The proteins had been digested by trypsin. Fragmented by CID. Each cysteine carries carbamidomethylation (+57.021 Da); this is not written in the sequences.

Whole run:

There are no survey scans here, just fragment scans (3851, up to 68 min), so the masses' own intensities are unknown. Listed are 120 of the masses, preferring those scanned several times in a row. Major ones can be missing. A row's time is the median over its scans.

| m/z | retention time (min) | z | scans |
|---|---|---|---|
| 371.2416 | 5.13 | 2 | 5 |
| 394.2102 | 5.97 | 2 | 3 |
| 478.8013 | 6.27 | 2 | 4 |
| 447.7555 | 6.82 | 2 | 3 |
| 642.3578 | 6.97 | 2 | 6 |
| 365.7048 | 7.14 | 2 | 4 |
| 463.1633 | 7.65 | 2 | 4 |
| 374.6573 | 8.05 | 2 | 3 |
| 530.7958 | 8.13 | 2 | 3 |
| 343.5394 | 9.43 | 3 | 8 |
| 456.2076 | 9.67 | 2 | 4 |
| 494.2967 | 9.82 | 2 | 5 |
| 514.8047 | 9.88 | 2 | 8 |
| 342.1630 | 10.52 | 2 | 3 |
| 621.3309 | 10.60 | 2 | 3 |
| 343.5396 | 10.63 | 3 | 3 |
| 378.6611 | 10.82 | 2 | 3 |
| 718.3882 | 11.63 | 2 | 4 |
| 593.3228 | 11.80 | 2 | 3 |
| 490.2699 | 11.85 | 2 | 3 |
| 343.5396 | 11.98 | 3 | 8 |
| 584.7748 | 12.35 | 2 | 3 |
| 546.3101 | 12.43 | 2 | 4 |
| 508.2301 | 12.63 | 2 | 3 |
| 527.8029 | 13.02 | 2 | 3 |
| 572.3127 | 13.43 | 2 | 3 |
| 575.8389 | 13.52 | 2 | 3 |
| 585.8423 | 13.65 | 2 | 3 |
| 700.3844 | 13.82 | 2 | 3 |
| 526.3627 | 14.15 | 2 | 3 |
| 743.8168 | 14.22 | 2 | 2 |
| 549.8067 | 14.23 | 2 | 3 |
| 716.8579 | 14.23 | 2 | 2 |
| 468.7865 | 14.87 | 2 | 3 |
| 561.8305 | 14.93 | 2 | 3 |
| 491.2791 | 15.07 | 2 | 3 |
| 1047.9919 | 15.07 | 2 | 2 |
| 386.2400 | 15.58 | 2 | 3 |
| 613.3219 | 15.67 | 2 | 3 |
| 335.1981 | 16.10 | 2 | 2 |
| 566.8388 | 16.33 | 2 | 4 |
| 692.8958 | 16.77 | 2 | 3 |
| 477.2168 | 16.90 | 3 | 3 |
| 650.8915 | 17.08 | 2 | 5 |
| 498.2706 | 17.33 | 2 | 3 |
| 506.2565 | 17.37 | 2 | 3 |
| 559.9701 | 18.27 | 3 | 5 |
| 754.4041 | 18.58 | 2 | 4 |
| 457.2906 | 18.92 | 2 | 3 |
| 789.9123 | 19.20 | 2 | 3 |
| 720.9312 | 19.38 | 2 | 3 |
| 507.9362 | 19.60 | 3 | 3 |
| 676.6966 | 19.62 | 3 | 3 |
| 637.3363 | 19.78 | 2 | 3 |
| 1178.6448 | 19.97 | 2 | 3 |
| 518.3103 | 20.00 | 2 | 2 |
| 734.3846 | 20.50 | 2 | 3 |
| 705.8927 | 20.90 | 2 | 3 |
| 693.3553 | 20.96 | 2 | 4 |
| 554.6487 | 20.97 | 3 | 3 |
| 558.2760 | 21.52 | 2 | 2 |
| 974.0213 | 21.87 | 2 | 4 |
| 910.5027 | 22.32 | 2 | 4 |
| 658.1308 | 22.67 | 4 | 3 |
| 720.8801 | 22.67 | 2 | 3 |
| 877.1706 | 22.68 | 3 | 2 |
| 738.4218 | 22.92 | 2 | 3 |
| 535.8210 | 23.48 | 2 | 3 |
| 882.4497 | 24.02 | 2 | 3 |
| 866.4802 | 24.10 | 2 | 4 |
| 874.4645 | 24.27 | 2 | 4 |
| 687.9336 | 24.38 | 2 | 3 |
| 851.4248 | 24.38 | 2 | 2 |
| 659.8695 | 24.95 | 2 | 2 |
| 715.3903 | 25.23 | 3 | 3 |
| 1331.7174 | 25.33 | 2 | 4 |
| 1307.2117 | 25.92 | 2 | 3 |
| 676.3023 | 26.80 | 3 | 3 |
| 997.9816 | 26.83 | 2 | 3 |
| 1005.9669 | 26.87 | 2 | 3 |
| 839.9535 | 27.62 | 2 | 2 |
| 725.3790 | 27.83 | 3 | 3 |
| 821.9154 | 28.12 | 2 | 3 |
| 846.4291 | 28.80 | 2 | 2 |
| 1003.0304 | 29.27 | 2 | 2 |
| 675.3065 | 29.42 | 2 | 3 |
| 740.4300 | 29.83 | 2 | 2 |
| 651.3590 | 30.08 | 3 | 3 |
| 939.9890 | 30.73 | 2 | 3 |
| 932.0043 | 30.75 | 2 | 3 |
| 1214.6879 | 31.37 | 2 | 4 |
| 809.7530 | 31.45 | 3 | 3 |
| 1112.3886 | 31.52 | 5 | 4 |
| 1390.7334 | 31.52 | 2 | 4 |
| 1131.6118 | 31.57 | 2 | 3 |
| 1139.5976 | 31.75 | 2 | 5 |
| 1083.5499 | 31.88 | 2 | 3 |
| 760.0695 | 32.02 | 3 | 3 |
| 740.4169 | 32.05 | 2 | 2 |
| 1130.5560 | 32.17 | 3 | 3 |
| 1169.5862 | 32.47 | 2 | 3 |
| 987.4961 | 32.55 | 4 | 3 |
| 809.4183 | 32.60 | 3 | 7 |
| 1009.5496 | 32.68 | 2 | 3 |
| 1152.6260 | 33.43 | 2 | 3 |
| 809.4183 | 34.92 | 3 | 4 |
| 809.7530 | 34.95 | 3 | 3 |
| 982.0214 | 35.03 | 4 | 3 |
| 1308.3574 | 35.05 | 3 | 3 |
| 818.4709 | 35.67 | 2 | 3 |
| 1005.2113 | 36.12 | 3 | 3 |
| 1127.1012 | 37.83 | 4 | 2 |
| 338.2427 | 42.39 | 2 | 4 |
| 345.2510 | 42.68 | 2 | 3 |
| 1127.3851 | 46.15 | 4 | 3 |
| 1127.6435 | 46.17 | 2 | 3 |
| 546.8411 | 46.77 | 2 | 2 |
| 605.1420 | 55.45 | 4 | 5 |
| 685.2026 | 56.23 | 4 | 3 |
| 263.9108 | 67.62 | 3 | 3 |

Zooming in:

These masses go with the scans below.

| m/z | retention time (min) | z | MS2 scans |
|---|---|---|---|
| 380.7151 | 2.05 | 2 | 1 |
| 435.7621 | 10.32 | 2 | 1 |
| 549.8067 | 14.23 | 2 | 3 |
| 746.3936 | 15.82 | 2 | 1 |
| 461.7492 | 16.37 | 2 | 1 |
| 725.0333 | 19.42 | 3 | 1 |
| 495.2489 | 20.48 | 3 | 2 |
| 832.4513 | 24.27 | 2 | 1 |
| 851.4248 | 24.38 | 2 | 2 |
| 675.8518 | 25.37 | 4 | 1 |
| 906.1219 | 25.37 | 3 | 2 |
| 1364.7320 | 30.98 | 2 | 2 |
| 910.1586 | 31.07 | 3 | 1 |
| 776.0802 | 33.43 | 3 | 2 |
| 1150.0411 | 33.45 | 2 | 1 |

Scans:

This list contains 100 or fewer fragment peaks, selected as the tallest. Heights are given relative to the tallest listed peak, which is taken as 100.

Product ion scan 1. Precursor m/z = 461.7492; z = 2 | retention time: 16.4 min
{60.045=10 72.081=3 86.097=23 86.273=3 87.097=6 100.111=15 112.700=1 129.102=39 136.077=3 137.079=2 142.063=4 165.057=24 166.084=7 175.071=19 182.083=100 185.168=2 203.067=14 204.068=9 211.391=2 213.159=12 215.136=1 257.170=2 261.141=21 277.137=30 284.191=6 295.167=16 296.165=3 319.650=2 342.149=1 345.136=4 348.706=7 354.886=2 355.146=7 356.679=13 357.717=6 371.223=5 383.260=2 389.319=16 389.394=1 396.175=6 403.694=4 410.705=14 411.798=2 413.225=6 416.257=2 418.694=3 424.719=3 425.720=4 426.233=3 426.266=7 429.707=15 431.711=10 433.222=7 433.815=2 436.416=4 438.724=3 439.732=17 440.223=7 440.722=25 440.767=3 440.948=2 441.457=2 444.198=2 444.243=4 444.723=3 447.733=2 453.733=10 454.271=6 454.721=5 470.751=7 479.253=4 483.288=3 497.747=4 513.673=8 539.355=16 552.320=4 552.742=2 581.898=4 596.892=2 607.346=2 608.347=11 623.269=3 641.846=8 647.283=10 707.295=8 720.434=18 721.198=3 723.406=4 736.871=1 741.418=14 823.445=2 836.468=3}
Fragment assignments: [(182.08, "y1"), (295.17, "y2"), (479.25, "y4"), (607.35, "y5"), (720.43, "y6"), (203.07, "b2"), (741.42, "b7"), (426.23, "b4-H2O"), (723.41, "b7-H2O"), (60.05, "a1"), (175.07, "a2"), (454.27, "int DLKP"), (86.10, "L/I immonium"), (136.08, "Y immonium")]
Best candidate: SDLKPSLY
ID confidence: firm
Close rivals: nothing close

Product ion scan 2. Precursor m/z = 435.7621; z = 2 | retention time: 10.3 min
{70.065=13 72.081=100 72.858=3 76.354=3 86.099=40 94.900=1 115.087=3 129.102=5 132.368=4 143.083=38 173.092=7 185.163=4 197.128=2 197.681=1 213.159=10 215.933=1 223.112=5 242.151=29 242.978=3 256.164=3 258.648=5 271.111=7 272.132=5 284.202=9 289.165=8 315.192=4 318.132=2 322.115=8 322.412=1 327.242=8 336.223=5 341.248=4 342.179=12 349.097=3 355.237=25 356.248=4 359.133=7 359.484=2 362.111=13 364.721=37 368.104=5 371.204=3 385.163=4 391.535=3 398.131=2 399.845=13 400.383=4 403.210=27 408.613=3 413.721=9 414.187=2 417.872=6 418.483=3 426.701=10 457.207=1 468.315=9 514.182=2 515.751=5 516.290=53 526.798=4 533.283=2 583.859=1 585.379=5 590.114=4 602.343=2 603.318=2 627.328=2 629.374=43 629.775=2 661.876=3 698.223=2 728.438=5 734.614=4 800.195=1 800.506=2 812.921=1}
Fragment assignments: [(289.17, "y2"), (403.21, "y3"), (516.29, "y4"), (258.65, "y4++"), (629.37, "y5"), (315.19, "y5++"), (728.44, "y6"), (364.72, "y6++"), (143.08, "b2"), (242.15, "b3"), (355.24, "b4"), (468.32, "b5"), (272.13, "y2-NH3"), (115.09, "a2"), (327.24, "a4"), (185.16, "int VL-CO"), (213.16, "int VL"), (342.18, "int INN"), (72.08, "V immonium"), (86.10, "L/I immonium")]
Best candidate: AAVLINNR
ID confidence: good
Close rivals: nothing close

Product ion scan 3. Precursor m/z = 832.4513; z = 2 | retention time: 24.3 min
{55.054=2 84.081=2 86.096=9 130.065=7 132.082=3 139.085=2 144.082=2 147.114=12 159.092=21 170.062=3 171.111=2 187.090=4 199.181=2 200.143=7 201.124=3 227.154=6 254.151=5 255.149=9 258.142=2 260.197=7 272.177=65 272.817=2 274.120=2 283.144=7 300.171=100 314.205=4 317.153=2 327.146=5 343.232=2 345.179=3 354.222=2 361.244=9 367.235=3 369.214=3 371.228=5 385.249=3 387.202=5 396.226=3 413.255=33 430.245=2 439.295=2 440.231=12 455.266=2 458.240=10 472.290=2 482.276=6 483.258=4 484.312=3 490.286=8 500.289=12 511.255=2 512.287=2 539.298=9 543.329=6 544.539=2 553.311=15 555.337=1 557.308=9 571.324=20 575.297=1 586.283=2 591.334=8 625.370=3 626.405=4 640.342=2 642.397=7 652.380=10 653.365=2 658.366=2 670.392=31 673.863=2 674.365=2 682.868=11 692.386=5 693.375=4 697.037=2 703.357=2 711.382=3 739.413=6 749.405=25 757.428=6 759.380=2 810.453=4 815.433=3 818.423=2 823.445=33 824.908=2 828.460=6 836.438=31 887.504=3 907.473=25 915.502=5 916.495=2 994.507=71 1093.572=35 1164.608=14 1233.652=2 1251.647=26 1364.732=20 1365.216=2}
Fragment assignments: [(147.11, "y1"), (260.20, "y2"), (361.24, "y3"), (490.29, "y4"), (591.33, "y5"), (692.39, "y6"), (749.41, "y7"), (836.44, "y8"), (907.47, "y9"), (994.51, "y10"), (1093.57, "y11"), (1164.61, "y12"), (1251.65, "y13"), (1364.73, "y14"), (682.87, "y14++"), (739.41, "y15++"), (300.17, "b2"), (413.26, "b3"), (500.29, "b4"), (571.32, "b5"), (670.39, "b6"), (757.43, "b7"), (828.46, "b8"), (915.50, "b9"), (343.23, "y3-H2O"), (674.37, "y6-H2O"), (818.42, "y8-H2O"), (1233.65, "y13-H2O"), (673.86, "y14-H2O++"), (482.28, "b4-H2O"), (553.31, "b5-H2O"), (652.38, "b6-H2O"), (810.45, "b8-H2O"), (272.18, "a2"), (472.29, "a4"), (543.33, "a5"), (642.40, "a6"), (887.50, "a9"), (823.45, "parent-H2O++"), (201.12, "int LS"), (314.21, "int LLS"), (345.18, "int SAVS"), (371.23, "int LSAV"), (84.08, "K-NH3 immonium"), (86.10, "L/I immonium"), (159.09, "W immonium")]
Best candidate: WLLSAVSASGTTETLK
ID confidence: firm
Close rivals: nothing close

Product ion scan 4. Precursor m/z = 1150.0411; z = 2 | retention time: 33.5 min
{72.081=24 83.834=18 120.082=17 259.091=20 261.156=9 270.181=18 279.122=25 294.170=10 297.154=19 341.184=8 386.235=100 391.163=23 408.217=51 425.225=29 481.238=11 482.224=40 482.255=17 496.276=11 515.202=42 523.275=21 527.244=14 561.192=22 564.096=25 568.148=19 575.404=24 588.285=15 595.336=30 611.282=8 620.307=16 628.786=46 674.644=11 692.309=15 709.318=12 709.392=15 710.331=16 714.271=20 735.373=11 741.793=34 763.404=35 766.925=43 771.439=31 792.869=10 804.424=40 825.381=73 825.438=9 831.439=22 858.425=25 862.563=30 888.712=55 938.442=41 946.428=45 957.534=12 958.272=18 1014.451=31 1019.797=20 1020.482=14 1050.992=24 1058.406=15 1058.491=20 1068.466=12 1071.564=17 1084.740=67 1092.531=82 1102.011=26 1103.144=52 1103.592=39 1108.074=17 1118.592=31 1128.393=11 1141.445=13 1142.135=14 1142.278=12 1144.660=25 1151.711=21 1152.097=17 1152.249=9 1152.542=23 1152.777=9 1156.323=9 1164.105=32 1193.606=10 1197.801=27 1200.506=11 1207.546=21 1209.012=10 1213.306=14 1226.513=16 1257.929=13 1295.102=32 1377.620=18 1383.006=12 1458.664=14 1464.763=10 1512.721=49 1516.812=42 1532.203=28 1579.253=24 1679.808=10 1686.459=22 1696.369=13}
Fragment assignments: none
Best candidate: none found

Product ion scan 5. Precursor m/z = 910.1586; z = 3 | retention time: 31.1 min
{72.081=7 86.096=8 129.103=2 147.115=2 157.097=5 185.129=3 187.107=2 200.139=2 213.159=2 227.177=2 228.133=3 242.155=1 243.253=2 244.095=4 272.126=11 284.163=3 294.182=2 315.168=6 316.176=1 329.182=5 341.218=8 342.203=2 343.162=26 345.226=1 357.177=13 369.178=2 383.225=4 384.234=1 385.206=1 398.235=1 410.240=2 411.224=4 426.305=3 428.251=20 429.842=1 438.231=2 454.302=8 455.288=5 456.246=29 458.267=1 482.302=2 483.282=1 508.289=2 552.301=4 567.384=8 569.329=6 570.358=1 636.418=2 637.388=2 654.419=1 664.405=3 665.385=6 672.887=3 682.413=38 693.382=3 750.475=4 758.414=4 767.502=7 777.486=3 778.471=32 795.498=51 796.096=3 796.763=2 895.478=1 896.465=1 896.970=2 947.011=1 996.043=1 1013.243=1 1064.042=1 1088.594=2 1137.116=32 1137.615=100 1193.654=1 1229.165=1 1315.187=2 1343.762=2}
Fragment assignments: [(147.12, "y1"), (294.18, "y2"), (1343.76, "y12"), (758.41, "y14++"), (896.47, "y16++"), (1088.59, "y20++"), (1137.12, "y21++"), (1193.65, "y22++"), (1229.17, "y23++"), (1315.19, "y25++"), (157.10, "b2"), (272.13, "b3"), (343.16, "b4"), (456.25, "b5"), (458.27, "y8-H2O++"), (438.23, "b5-H2O"), (129.10, "a2"), (315.17, "a4"), (428.25, "a5"), (244.10, "int GDA"), (284.16, "int PSV"), (357.18, "int GDAI"), (72.08, "V immonium"), (86.10, "L/I immonium"), (896.97, "y16++ M+1")]
Best candidate: VGDAIPSVVVFEGDPANKVNLAELFK
ID confidence: good
Close rivals: nothing close

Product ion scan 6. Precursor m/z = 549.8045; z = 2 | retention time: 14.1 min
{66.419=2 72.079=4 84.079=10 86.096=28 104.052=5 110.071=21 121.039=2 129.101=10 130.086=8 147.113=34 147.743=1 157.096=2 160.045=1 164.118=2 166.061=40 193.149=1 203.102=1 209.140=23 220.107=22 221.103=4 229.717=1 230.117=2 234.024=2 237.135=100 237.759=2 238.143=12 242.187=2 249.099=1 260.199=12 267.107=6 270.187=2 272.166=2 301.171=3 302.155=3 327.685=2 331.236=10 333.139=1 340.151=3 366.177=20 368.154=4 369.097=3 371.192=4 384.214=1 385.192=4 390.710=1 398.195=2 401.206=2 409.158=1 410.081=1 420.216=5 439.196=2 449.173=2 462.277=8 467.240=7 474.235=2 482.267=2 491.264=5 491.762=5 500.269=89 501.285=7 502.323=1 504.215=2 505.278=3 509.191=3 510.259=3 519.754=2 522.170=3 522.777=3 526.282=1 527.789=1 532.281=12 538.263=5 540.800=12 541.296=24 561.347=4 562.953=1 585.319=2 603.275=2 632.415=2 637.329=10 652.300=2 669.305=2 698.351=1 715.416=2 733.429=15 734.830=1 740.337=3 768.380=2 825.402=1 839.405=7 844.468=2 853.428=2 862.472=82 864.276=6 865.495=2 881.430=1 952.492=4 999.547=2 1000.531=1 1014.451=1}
Fragment assignments: [(147.11, "y1"), (260.20, "y2"), (331.24, "y3"), (462.28, "y4"), (561.35, "y5"), (733.43, "y7"), (862.47, "y8"), (999.55, "y9"), (500.27, "y9++"), (237.14, "b2"), (366.18, "b3"), (538.26, "b5"), (637.33, "b6"), (768.38, "b7"), (839.41, "b8"), (952.49, "b9"), (129.10, "y1-H2O"), (130.09, "y1-NH3"), (242.19, "y2-H2O"), (715.42, "y7-H2O"), (844.47, "y8-H2O"), (491.26, "y9-H2O++"), (491.76, "y9-NH3++"), (209.14, "a2"), (540.80, "parent-H2O++"), (541.30, "parent-NH3++"), (249.10, "int HE-H2O"), (267.11, "int HE"), (302.16, "int AVM"), (401.21, "int ETAV"), (439.20, "int HETA"), (72.08, "V immonium"), (86.10, "L/I immonium"), (104.05, "M immonium"), (110.07, "H immonium")]
Best candidate: VHETAVMALK
ID confidence: firm
Close rivals: nothing close

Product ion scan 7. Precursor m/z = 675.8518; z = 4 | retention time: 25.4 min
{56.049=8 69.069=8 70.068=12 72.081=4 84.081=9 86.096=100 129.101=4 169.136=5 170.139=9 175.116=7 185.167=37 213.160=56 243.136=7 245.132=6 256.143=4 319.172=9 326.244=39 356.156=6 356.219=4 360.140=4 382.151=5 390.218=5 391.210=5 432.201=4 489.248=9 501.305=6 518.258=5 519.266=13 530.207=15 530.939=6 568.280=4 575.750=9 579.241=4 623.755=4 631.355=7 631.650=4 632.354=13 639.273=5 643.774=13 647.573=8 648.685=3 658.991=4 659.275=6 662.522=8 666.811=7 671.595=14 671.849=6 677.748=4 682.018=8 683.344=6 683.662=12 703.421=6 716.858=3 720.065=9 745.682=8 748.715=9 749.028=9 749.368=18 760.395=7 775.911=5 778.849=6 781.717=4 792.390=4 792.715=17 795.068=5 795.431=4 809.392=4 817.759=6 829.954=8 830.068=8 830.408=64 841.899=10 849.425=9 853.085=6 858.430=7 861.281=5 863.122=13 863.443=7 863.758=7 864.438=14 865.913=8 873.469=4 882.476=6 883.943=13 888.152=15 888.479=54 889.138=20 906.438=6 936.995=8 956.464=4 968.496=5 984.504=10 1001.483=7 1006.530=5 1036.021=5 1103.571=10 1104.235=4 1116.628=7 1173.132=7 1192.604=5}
Fragment assignments: [(175.12, "y1"), (319.17, "y3"), (631.36, "y6"), (760.40, "y7"), (873.47, "y8"), (683.34, "y18+++"), (748.72, "y20+++"), (792.39, "y21+++"), (830.07, "y22+++"), (213.16, "b2"), (326.24, "b3"), (1006.53, "b9"), (1192.60, "b11"), (984.50, "y9-NH3"), (841.90, "b15-NH3++"), (185.17, "a2"), (671.60, "parent-NH3++++"), (356.22, "int LEI"), (70.07, "P immonium"), (72.08, "V immonium"), (84.08, "K-NH3 immonium"), (86.10, "L/I immonium"), (671.85, "parent-NH3++++ M+1")]
Best candidate: IVLMPVHTDADIDKIQLEIQAGSR and a potassium ion in place of a proton (+37.956 Da), position not fixed by the fragments
ID confidence: tentative
Close rivals: nothing close

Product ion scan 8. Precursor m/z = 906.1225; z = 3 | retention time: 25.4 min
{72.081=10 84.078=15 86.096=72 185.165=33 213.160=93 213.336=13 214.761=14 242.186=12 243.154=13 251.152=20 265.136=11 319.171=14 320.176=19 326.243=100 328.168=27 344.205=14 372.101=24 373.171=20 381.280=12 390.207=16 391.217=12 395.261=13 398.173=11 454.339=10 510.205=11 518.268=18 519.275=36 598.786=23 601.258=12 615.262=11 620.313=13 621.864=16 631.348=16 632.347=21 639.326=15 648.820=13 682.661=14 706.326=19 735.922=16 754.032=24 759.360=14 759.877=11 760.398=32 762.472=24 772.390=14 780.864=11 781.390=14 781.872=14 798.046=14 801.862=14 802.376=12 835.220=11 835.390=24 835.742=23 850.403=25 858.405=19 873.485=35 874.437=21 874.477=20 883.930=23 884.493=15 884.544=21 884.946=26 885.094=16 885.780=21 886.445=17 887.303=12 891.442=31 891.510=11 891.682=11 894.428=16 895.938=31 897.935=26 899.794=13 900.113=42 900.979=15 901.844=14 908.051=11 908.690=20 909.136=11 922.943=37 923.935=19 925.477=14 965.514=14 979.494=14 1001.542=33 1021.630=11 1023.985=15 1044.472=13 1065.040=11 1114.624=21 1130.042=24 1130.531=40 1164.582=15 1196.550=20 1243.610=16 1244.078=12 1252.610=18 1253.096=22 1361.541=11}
Fragment assignments: [(319.17, "y3"), (390.21, "y4"), (518.27, "y5"), (631.35, "y6"), (760.40, "y7"), (873.49, "y8"), (1001.54, "y9"), (1114.62, "y10"), (621.86, "y11++"), (735.92, "y13++"), (1130.53, "y20++"), (1252.61, "y22++"), (213.16, "b2"), (326.24, "b3"), (858.41, "b15++"), (1023.99, "y18-NH3++"), (1243.61, "y22-H2O++"), (1244.08, "y22-NH3++"), (185.17, "a2"), (900.11, "parent-H2O+++"), (328.17, "int MPV"), (72.08, "V immonium"), (86.10, "L/I immonium")]
Best candidate: IVLMPVH(ox)TDADIDKIQLEIQAGSR + a calcium ion in place of two protons (+37.947 Da) (site open)
ID confidence: tentative
Close rivals: IVLMP(ox)VHTDADIDKIQLEIQAGSR with a calcium ion in place of two protons (+37.947 Da); the site is not settled - speculative; IVLM(ox)PVHTDADIDKIQLEIQAGSR with a calcium ion in place of two protons (+37.947 Da) (unlocalised) - speculative

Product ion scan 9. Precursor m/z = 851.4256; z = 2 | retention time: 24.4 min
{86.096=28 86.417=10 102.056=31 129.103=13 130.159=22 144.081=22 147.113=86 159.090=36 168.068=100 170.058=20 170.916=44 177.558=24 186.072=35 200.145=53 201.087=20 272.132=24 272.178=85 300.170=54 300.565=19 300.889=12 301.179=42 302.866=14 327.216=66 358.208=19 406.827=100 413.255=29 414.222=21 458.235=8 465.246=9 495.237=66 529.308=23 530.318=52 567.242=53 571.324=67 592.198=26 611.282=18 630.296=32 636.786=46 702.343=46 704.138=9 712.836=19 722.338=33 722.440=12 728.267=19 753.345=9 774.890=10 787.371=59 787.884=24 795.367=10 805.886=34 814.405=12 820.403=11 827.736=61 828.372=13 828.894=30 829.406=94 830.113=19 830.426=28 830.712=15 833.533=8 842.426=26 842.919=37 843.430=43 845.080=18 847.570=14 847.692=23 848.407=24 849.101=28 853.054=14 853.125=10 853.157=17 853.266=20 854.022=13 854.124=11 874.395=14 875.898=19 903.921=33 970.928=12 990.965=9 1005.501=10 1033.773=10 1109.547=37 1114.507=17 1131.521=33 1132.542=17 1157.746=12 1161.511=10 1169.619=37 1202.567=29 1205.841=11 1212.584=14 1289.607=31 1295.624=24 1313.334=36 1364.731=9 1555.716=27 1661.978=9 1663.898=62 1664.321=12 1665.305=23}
Fragment assignments: [(147.11, "y1"), (874.40, "y8"), (1131.52, "y11"), (1202.57, "y12"), (1289.61, "y13"), (300.17, "b2"), (413.26, "b3"), (571.32, "b5"), (1555.72, "b15"), (129.10, "y1-H2O"), (611.28, "y5-H2O"), (1114.51, "y11-NH3"), (636.79, "y13-NH3++"), (272.18, "a2"), (842.43, "parent-H2O++"), (842.92, "parent-NH3++"), (86.10, "L/I immonium"), (159.09, "W immonium")]
Best candidate: WLLSAVSASGTTETLK + a calcium ion in place of two protons (+37.947 Da) (site open)
ID confidence: tentative
Close rivals: nothing close

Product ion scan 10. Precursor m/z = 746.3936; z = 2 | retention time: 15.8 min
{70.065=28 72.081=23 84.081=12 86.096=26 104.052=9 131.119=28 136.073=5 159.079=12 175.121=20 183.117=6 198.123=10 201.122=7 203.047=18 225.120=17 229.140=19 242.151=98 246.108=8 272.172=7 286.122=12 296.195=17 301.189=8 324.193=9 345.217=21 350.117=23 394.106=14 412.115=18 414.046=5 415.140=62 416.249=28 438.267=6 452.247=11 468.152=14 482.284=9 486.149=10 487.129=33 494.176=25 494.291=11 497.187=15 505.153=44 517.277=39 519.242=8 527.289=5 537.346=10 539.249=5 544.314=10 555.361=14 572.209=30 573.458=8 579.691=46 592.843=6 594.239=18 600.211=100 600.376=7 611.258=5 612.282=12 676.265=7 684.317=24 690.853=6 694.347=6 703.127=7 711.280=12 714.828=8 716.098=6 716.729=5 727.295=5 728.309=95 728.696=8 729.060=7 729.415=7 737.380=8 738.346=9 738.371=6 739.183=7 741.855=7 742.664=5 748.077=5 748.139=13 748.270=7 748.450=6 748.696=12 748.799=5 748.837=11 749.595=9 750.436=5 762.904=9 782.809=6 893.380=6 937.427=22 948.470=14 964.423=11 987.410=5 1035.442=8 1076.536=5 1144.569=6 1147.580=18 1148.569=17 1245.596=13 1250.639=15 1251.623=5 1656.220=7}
Fragment assignments: [(345.22, "y3"), (416.25, "y4"), (544.31, "y5"), (738.35, "y7"), (937.43, "y9"), (1250.64, "y12"), (242.15, "b2"), (555.36, "b5"), (948.47, "b9"), (1076.54, "b10"), (1147.58, "b11"), (527.29, "y5-NH3"), (225.12, "b2-NH3"), (324.19, "b3-NH3"), (537.35, "b5-H2O"), (737.38, "parent-H2O++"), (70.07, "P immonium"), (72.08, "V immonium"), (84.08, "K-NH3 immonium"), (86.10, "L/I immonium")]
Best candidate: IQVTIQAGDQAPTK and a sodium ion in place of a proton (+21.982 Da), position not fixed by the fragments
ID confidence: tentative
Close rivals: nothing close

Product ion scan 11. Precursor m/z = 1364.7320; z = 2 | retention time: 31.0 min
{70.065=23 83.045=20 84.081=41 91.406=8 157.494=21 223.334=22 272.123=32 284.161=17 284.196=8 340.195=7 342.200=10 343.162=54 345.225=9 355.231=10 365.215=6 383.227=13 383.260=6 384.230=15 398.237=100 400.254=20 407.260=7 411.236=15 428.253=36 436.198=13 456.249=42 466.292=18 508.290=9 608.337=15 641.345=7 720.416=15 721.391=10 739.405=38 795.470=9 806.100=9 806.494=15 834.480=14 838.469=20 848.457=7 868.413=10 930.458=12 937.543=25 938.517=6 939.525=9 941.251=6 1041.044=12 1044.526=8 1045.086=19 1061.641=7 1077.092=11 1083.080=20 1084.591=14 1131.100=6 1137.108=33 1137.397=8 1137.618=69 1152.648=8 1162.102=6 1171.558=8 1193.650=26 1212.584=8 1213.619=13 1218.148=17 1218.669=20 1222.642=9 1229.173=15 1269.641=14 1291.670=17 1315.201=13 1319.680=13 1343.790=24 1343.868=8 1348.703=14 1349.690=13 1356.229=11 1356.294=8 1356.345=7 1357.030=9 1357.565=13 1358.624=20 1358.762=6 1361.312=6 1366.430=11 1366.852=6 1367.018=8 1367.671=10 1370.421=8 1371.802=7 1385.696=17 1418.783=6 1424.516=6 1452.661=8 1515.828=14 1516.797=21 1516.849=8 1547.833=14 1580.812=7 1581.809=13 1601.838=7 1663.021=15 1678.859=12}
Same neutral mass as scan 5, at another charge and at about the same time. Shared peaks include scan 5's b3, b4, b5, y12, y21++, y22++, y23++ and y25++.
Fragment assignments: [(407.26, "y3"), (720.42, "y6"), (834.48, "y7"), (1061.64, "y9"), (1343.79, "y12"), (1515.83, "y14"), (1045.09, "y19++"), (1137.11, "y21++"), (1193.65, "y22++"), (1229.17, "y23++"), (1315.20, "y25++"), (272.12, "b3"), (343.16, "b4"), (456.25, "b5"), (739.41, "b8"), (838.47, "b9"), (937.54, "b10"), (1084.59, "b11"), (1385.70, "b14"), (1218.15, "b24++"), (1291.67, "b25++"), (721.39, "b8-H2O"), (1367.67, "b14-H2O"), (428.25, "a5"), (1356.23, "parent-NH3++"), (284.16, "int PSV"), (383.23, "int PSVV"), (411.24, "int PANK"), (70.07, "P immonium"), (84.08, "K-NH3 immonium"), (1137.62, "y21++ M+1")]
Best candidate: VGDAIPSVVVFEGDPANKVNLAELFK
ID confidence: firm
Close rivals: nothing close

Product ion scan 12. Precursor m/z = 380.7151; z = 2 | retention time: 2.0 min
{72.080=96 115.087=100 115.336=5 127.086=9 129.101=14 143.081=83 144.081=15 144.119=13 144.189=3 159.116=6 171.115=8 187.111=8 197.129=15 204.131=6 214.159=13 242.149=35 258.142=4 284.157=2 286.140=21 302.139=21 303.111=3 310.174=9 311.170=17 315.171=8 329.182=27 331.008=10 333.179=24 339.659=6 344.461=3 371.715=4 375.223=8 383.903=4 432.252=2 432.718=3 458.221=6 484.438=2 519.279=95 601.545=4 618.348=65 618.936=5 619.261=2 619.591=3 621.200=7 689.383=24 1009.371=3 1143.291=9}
Fragment assignments: [(204.13, "y2"), (333.18, "y3"), (432.25, "y4"), (519.28, "y5"), (618.35, "y6"), (689.38, "y7"), (143.08, "b2"), (242.15, "b3"), (329.18, "b4"), (129.10, "y1-H2O"), (187.11, "y2-NH3"), (315.17, "y3-H2O"), (311.17, "b4-H2O"), (115.09, "a2"), (214.16, "a3"), (371.72, "parent-H2O++"), (171.12, "int AV"), (286.14, "int VEG"), (72.08, "V immonium")]
Best candidate: AAVSVEGK
ID confidence: firm
Close rivals: nothing close

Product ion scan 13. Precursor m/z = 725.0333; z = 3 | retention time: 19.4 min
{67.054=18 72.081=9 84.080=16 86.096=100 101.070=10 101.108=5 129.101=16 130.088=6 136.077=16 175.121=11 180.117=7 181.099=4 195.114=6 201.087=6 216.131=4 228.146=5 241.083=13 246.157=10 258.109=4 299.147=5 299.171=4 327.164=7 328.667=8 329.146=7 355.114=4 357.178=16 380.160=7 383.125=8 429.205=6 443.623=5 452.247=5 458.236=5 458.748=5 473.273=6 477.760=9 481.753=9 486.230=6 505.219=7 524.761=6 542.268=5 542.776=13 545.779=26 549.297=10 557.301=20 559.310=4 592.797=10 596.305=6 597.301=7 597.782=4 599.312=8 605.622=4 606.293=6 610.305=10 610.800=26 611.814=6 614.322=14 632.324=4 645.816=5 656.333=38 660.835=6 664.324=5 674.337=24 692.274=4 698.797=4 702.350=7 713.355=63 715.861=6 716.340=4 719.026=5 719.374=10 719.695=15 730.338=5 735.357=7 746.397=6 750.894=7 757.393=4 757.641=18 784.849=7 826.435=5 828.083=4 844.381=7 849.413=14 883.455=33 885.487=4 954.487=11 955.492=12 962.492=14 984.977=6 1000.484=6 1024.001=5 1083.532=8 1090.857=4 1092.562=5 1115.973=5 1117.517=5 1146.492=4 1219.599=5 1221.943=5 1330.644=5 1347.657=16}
Fragment assignments: [(559.31, "y5"), (954.49, "y9"), (1083.53, "y10"), (542.27, "y10++"), (606.29, "y11++"), (596.31, "y16+++"), (962.49, "b8"), (481.75, "b8++"), (545.78, "b9++"), (1219.60, "b10"), (610.31, "b10++"), (129.10, "y1-H2O"), (130.09, "y1-NH3"), (597.30, "y11-H2O++"), (597.78, "y11-NH3++"), (746.40, "y14-H2O++"), (101.11, "a1"), (719.03, "parent-H2O+++"), (72.08, "V immonium"), (84.08, "K-NH3 immonium"), (101.07, "Q immonium"), (136.08, "Y immonium"), (955.49, "y9 M+1")]
Best candidate: KEEYNVKAQESNPPSVPEK
ID confidence: tentative
Close rivals: nothing close

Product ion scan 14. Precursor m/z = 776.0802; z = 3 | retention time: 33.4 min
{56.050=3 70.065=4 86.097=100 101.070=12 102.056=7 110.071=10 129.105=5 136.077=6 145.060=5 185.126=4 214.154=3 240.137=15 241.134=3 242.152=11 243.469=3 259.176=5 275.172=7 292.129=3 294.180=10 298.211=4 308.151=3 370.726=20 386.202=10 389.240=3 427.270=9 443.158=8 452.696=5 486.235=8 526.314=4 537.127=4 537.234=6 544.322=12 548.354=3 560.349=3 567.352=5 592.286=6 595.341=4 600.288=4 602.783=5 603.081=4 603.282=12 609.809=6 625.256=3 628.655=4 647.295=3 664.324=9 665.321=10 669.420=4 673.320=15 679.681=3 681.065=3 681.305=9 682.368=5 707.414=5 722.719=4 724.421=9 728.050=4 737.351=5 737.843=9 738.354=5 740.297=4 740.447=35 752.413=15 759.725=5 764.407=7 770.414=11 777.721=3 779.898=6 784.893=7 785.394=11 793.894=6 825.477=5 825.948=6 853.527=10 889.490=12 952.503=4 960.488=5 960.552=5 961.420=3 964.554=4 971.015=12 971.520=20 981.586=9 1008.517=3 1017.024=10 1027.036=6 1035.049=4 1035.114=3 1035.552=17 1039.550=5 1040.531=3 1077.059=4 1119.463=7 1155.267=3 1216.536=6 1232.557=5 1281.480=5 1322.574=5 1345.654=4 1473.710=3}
Fragment assignments: [(294.18, "y2"), (544.32, "y4"), (740.45, "y6"), (370.73, "y6++"), (853.53, "y7"), (427.27, "y7++"), (981.59, "y8"), (889.49, "y15++"), (971.02, "y16++"), (1035.05, "y17++"), (145.06, "b2"), (386.20, "b4"), (1119.46, "b10"), (1232.56, "b11"), (1345.65, "b12"), (1473.71, "b13"), (960.49, "b17++"), (1017.02, "b18++"), (526.31, "y4-H2O"), (964.55, "y8-NH3"), (240.14, "b3-H2O"), (1008.52, "b18-NH3++"), (770.41, "parent-NH3+++"), (214.15, "int LQ-CO"), (242.15, "int LQ"), (292.13, "int QY"), (70.07, "P immonium"), (86.10, "L/I immonium"), (101.07, "Q immonium"), (110.07, "H immonium"), (136.08, "Y immonium"), (971.52, "y16++ M+1")]
Best candidate: GSLQYQFGSELLQLPVHLFK plus a sodium ion in place of a proton (+21.982 Da), site not determined
ID confidence: good
Close rivals: nothing close

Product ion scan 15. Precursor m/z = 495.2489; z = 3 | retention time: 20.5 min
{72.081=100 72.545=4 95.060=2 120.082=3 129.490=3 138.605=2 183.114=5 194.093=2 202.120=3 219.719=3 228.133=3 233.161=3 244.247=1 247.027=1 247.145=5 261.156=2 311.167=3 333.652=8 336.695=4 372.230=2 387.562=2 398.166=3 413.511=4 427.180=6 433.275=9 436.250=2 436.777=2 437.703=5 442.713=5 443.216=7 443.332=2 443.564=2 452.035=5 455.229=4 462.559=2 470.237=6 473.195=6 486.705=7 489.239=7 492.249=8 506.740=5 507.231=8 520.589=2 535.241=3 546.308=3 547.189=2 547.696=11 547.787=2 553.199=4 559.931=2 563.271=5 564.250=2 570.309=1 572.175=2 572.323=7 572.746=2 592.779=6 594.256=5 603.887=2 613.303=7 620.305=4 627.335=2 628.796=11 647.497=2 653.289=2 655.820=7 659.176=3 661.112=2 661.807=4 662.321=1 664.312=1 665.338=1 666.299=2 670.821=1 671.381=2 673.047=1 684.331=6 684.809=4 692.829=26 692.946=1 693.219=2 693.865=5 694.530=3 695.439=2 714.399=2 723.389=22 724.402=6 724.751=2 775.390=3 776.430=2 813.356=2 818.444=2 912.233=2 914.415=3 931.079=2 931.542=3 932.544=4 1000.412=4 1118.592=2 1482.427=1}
Fragment assignments: [(572.32, "y5"), (671.38, "y6"), (818.44, "y7"), (931.54, "y8"), (628.80, "y11++"), (664.31, "y12++"), (443.22, "y12+++"), (692.83, "y13++"), (228.13, "b3"), (553.20, "b6"), (666.30, "b7"), (813.36, "b8"), (455.23, "y4-H2O"), (655.82, "y12-NH3++"), (684.33, "y13-NH3++"), (311.17, "b4-H2O"), (489.24, "parent-H2O+++"), (72.08, "V immonium"), (120.08, "F immonium")]
Best candidate: VGATGEIFVVNSPR with a potassium ion in place of a proton (+37.956 Da); the site is not settled
ID confidence: good
Close rivals: nothing close

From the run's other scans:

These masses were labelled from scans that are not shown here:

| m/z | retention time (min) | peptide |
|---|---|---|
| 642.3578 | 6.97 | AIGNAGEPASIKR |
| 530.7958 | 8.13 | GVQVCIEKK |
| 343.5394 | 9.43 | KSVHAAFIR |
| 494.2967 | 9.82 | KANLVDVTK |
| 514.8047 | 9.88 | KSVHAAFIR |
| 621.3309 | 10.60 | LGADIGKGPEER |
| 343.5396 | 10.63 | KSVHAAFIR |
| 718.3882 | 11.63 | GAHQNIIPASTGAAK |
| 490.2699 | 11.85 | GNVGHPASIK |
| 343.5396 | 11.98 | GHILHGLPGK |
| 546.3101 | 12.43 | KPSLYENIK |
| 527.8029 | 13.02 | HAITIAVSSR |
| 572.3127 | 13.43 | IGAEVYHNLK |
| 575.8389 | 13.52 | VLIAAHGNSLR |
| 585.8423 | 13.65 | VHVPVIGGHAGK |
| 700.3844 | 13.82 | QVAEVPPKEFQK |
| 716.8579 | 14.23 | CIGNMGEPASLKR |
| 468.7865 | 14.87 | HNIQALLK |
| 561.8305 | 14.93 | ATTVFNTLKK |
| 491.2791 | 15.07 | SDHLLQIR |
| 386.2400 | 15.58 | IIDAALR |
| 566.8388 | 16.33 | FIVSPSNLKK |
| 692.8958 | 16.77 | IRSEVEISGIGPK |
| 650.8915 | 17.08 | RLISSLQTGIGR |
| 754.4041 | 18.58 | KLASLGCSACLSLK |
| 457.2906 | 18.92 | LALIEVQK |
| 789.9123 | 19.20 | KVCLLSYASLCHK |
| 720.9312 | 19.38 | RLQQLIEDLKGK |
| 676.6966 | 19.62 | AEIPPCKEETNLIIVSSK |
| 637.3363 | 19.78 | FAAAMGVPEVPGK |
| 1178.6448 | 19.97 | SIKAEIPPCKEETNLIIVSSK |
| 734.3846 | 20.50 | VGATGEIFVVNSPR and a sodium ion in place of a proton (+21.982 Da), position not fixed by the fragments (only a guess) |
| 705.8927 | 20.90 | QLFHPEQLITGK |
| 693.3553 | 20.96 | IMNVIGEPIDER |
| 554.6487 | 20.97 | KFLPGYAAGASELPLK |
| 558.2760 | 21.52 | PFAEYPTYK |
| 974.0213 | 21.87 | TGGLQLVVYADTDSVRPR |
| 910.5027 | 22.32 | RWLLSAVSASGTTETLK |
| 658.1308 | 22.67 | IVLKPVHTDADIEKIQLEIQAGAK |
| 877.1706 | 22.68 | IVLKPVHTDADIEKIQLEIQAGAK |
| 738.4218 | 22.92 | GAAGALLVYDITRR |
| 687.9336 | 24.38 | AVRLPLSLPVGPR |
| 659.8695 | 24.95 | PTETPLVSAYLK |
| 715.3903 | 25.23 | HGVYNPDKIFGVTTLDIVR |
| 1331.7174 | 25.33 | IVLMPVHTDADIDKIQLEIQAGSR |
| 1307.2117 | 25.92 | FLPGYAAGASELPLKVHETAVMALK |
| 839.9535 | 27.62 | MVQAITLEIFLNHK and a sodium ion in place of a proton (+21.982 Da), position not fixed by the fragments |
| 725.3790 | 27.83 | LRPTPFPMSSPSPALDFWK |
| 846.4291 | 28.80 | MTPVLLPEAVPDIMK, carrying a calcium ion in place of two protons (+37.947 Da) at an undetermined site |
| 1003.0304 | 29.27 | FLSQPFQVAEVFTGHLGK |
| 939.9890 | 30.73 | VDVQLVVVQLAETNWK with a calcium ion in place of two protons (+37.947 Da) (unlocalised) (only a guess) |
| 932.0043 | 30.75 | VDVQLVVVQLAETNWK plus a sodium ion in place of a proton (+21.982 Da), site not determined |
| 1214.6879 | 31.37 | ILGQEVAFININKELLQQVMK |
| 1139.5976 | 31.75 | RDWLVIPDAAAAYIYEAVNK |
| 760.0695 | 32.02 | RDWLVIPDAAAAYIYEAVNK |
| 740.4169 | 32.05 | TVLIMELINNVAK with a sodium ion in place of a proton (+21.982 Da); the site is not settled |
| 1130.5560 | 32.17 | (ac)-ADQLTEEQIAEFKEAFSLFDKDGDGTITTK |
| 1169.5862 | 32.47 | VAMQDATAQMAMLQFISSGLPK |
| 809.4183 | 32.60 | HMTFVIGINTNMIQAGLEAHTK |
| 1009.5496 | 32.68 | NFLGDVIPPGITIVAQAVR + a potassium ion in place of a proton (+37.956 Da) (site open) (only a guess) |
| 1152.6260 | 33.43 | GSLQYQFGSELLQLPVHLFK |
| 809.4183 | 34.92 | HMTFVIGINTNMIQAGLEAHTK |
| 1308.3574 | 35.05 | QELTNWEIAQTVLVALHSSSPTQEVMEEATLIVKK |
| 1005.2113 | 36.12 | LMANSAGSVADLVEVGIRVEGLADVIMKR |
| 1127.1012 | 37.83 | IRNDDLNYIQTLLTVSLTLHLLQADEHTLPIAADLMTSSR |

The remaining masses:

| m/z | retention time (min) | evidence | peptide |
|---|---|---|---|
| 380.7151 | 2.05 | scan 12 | AAVSVEGK |
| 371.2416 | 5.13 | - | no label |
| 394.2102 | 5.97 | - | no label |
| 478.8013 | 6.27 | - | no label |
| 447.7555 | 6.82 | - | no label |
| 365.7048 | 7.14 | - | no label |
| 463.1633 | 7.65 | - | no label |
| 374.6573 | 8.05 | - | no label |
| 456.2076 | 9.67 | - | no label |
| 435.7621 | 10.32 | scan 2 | AAVLINNR |
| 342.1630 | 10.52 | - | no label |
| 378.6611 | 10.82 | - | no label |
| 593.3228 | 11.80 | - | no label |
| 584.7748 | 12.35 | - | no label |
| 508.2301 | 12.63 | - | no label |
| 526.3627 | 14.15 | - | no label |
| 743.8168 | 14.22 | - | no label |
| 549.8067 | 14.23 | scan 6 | VHETAVMALK |
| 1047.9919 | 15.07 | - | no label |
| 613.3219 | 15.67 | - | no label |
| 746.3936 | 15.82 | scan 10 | IQVTIQAGDQAPTK plus a sodium ion in place of a proton (+21.982 Da), site not determined (only a guess) |
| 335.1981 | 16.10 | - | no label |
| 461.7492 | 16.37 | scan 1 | SDLKPSLY |
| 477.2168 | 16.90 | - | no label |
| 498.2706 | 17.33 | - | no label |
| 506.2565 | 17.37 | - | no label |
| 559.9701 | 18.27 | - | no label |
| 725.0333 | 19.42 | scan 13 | KEEYNVKAQESNPPSVPEK (uncertain) |
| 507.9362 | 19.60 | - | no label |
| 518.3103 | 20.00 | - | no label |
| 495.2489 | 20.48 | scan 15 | VGATGEIFVVNSPR with a potassium ion in place of a proton (+37.956 Da) (unlocalised) |
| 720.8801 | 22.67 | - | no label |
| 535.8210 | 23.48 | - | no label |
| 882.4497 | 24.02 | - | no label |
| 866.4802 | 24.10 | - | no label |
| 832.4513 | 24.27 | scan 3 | WLLSAVSASGTTETLK |
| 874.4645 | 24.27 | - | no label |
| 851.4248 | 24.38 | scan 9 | WLLSAVSASGTTETLK, carrying a calcium ion in place of two protons (+37.947 Da) at an undetermined site (only a guess) |
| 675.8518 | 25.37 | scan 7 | IVLMPVHTDADIDKIQLEIQAGSR with a potassium ion in place of a proton (+37.956 Da); the site is not settled (only a guess) |
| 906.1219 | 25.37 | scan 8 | IVLMPVH(ox)TDADIDKIQLEIQAGSR + a calcium ion in place of two protons (+37.947 Da) (site open) (site uncertain) |
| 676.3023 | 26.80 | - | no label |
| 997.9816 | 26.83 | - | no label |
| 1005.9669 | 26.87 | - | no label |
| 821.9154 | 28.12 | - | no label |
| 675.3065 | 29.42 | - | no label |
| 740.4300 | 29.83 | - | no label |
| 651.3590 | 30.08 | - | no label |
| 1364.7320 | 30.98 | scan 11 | VGDAIPSVVVFEGDPANKVNLAELFK |
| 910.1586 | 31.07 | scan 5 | VGDAIPSVVVFEGDPANKVNLAELFK |
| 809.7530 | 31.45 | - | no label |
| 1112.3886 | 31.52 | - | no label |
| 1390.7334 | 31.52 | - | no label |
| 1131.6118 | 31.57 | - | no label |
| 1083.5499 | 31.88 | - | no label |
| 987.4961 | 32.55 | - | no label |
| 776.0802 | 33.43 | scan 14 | GSLQYQFGSELLQLPVHLFK with a sodium ion in place of a proton (+21.982 Da); the site is not settled |
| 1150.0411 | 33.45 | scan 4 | no label |
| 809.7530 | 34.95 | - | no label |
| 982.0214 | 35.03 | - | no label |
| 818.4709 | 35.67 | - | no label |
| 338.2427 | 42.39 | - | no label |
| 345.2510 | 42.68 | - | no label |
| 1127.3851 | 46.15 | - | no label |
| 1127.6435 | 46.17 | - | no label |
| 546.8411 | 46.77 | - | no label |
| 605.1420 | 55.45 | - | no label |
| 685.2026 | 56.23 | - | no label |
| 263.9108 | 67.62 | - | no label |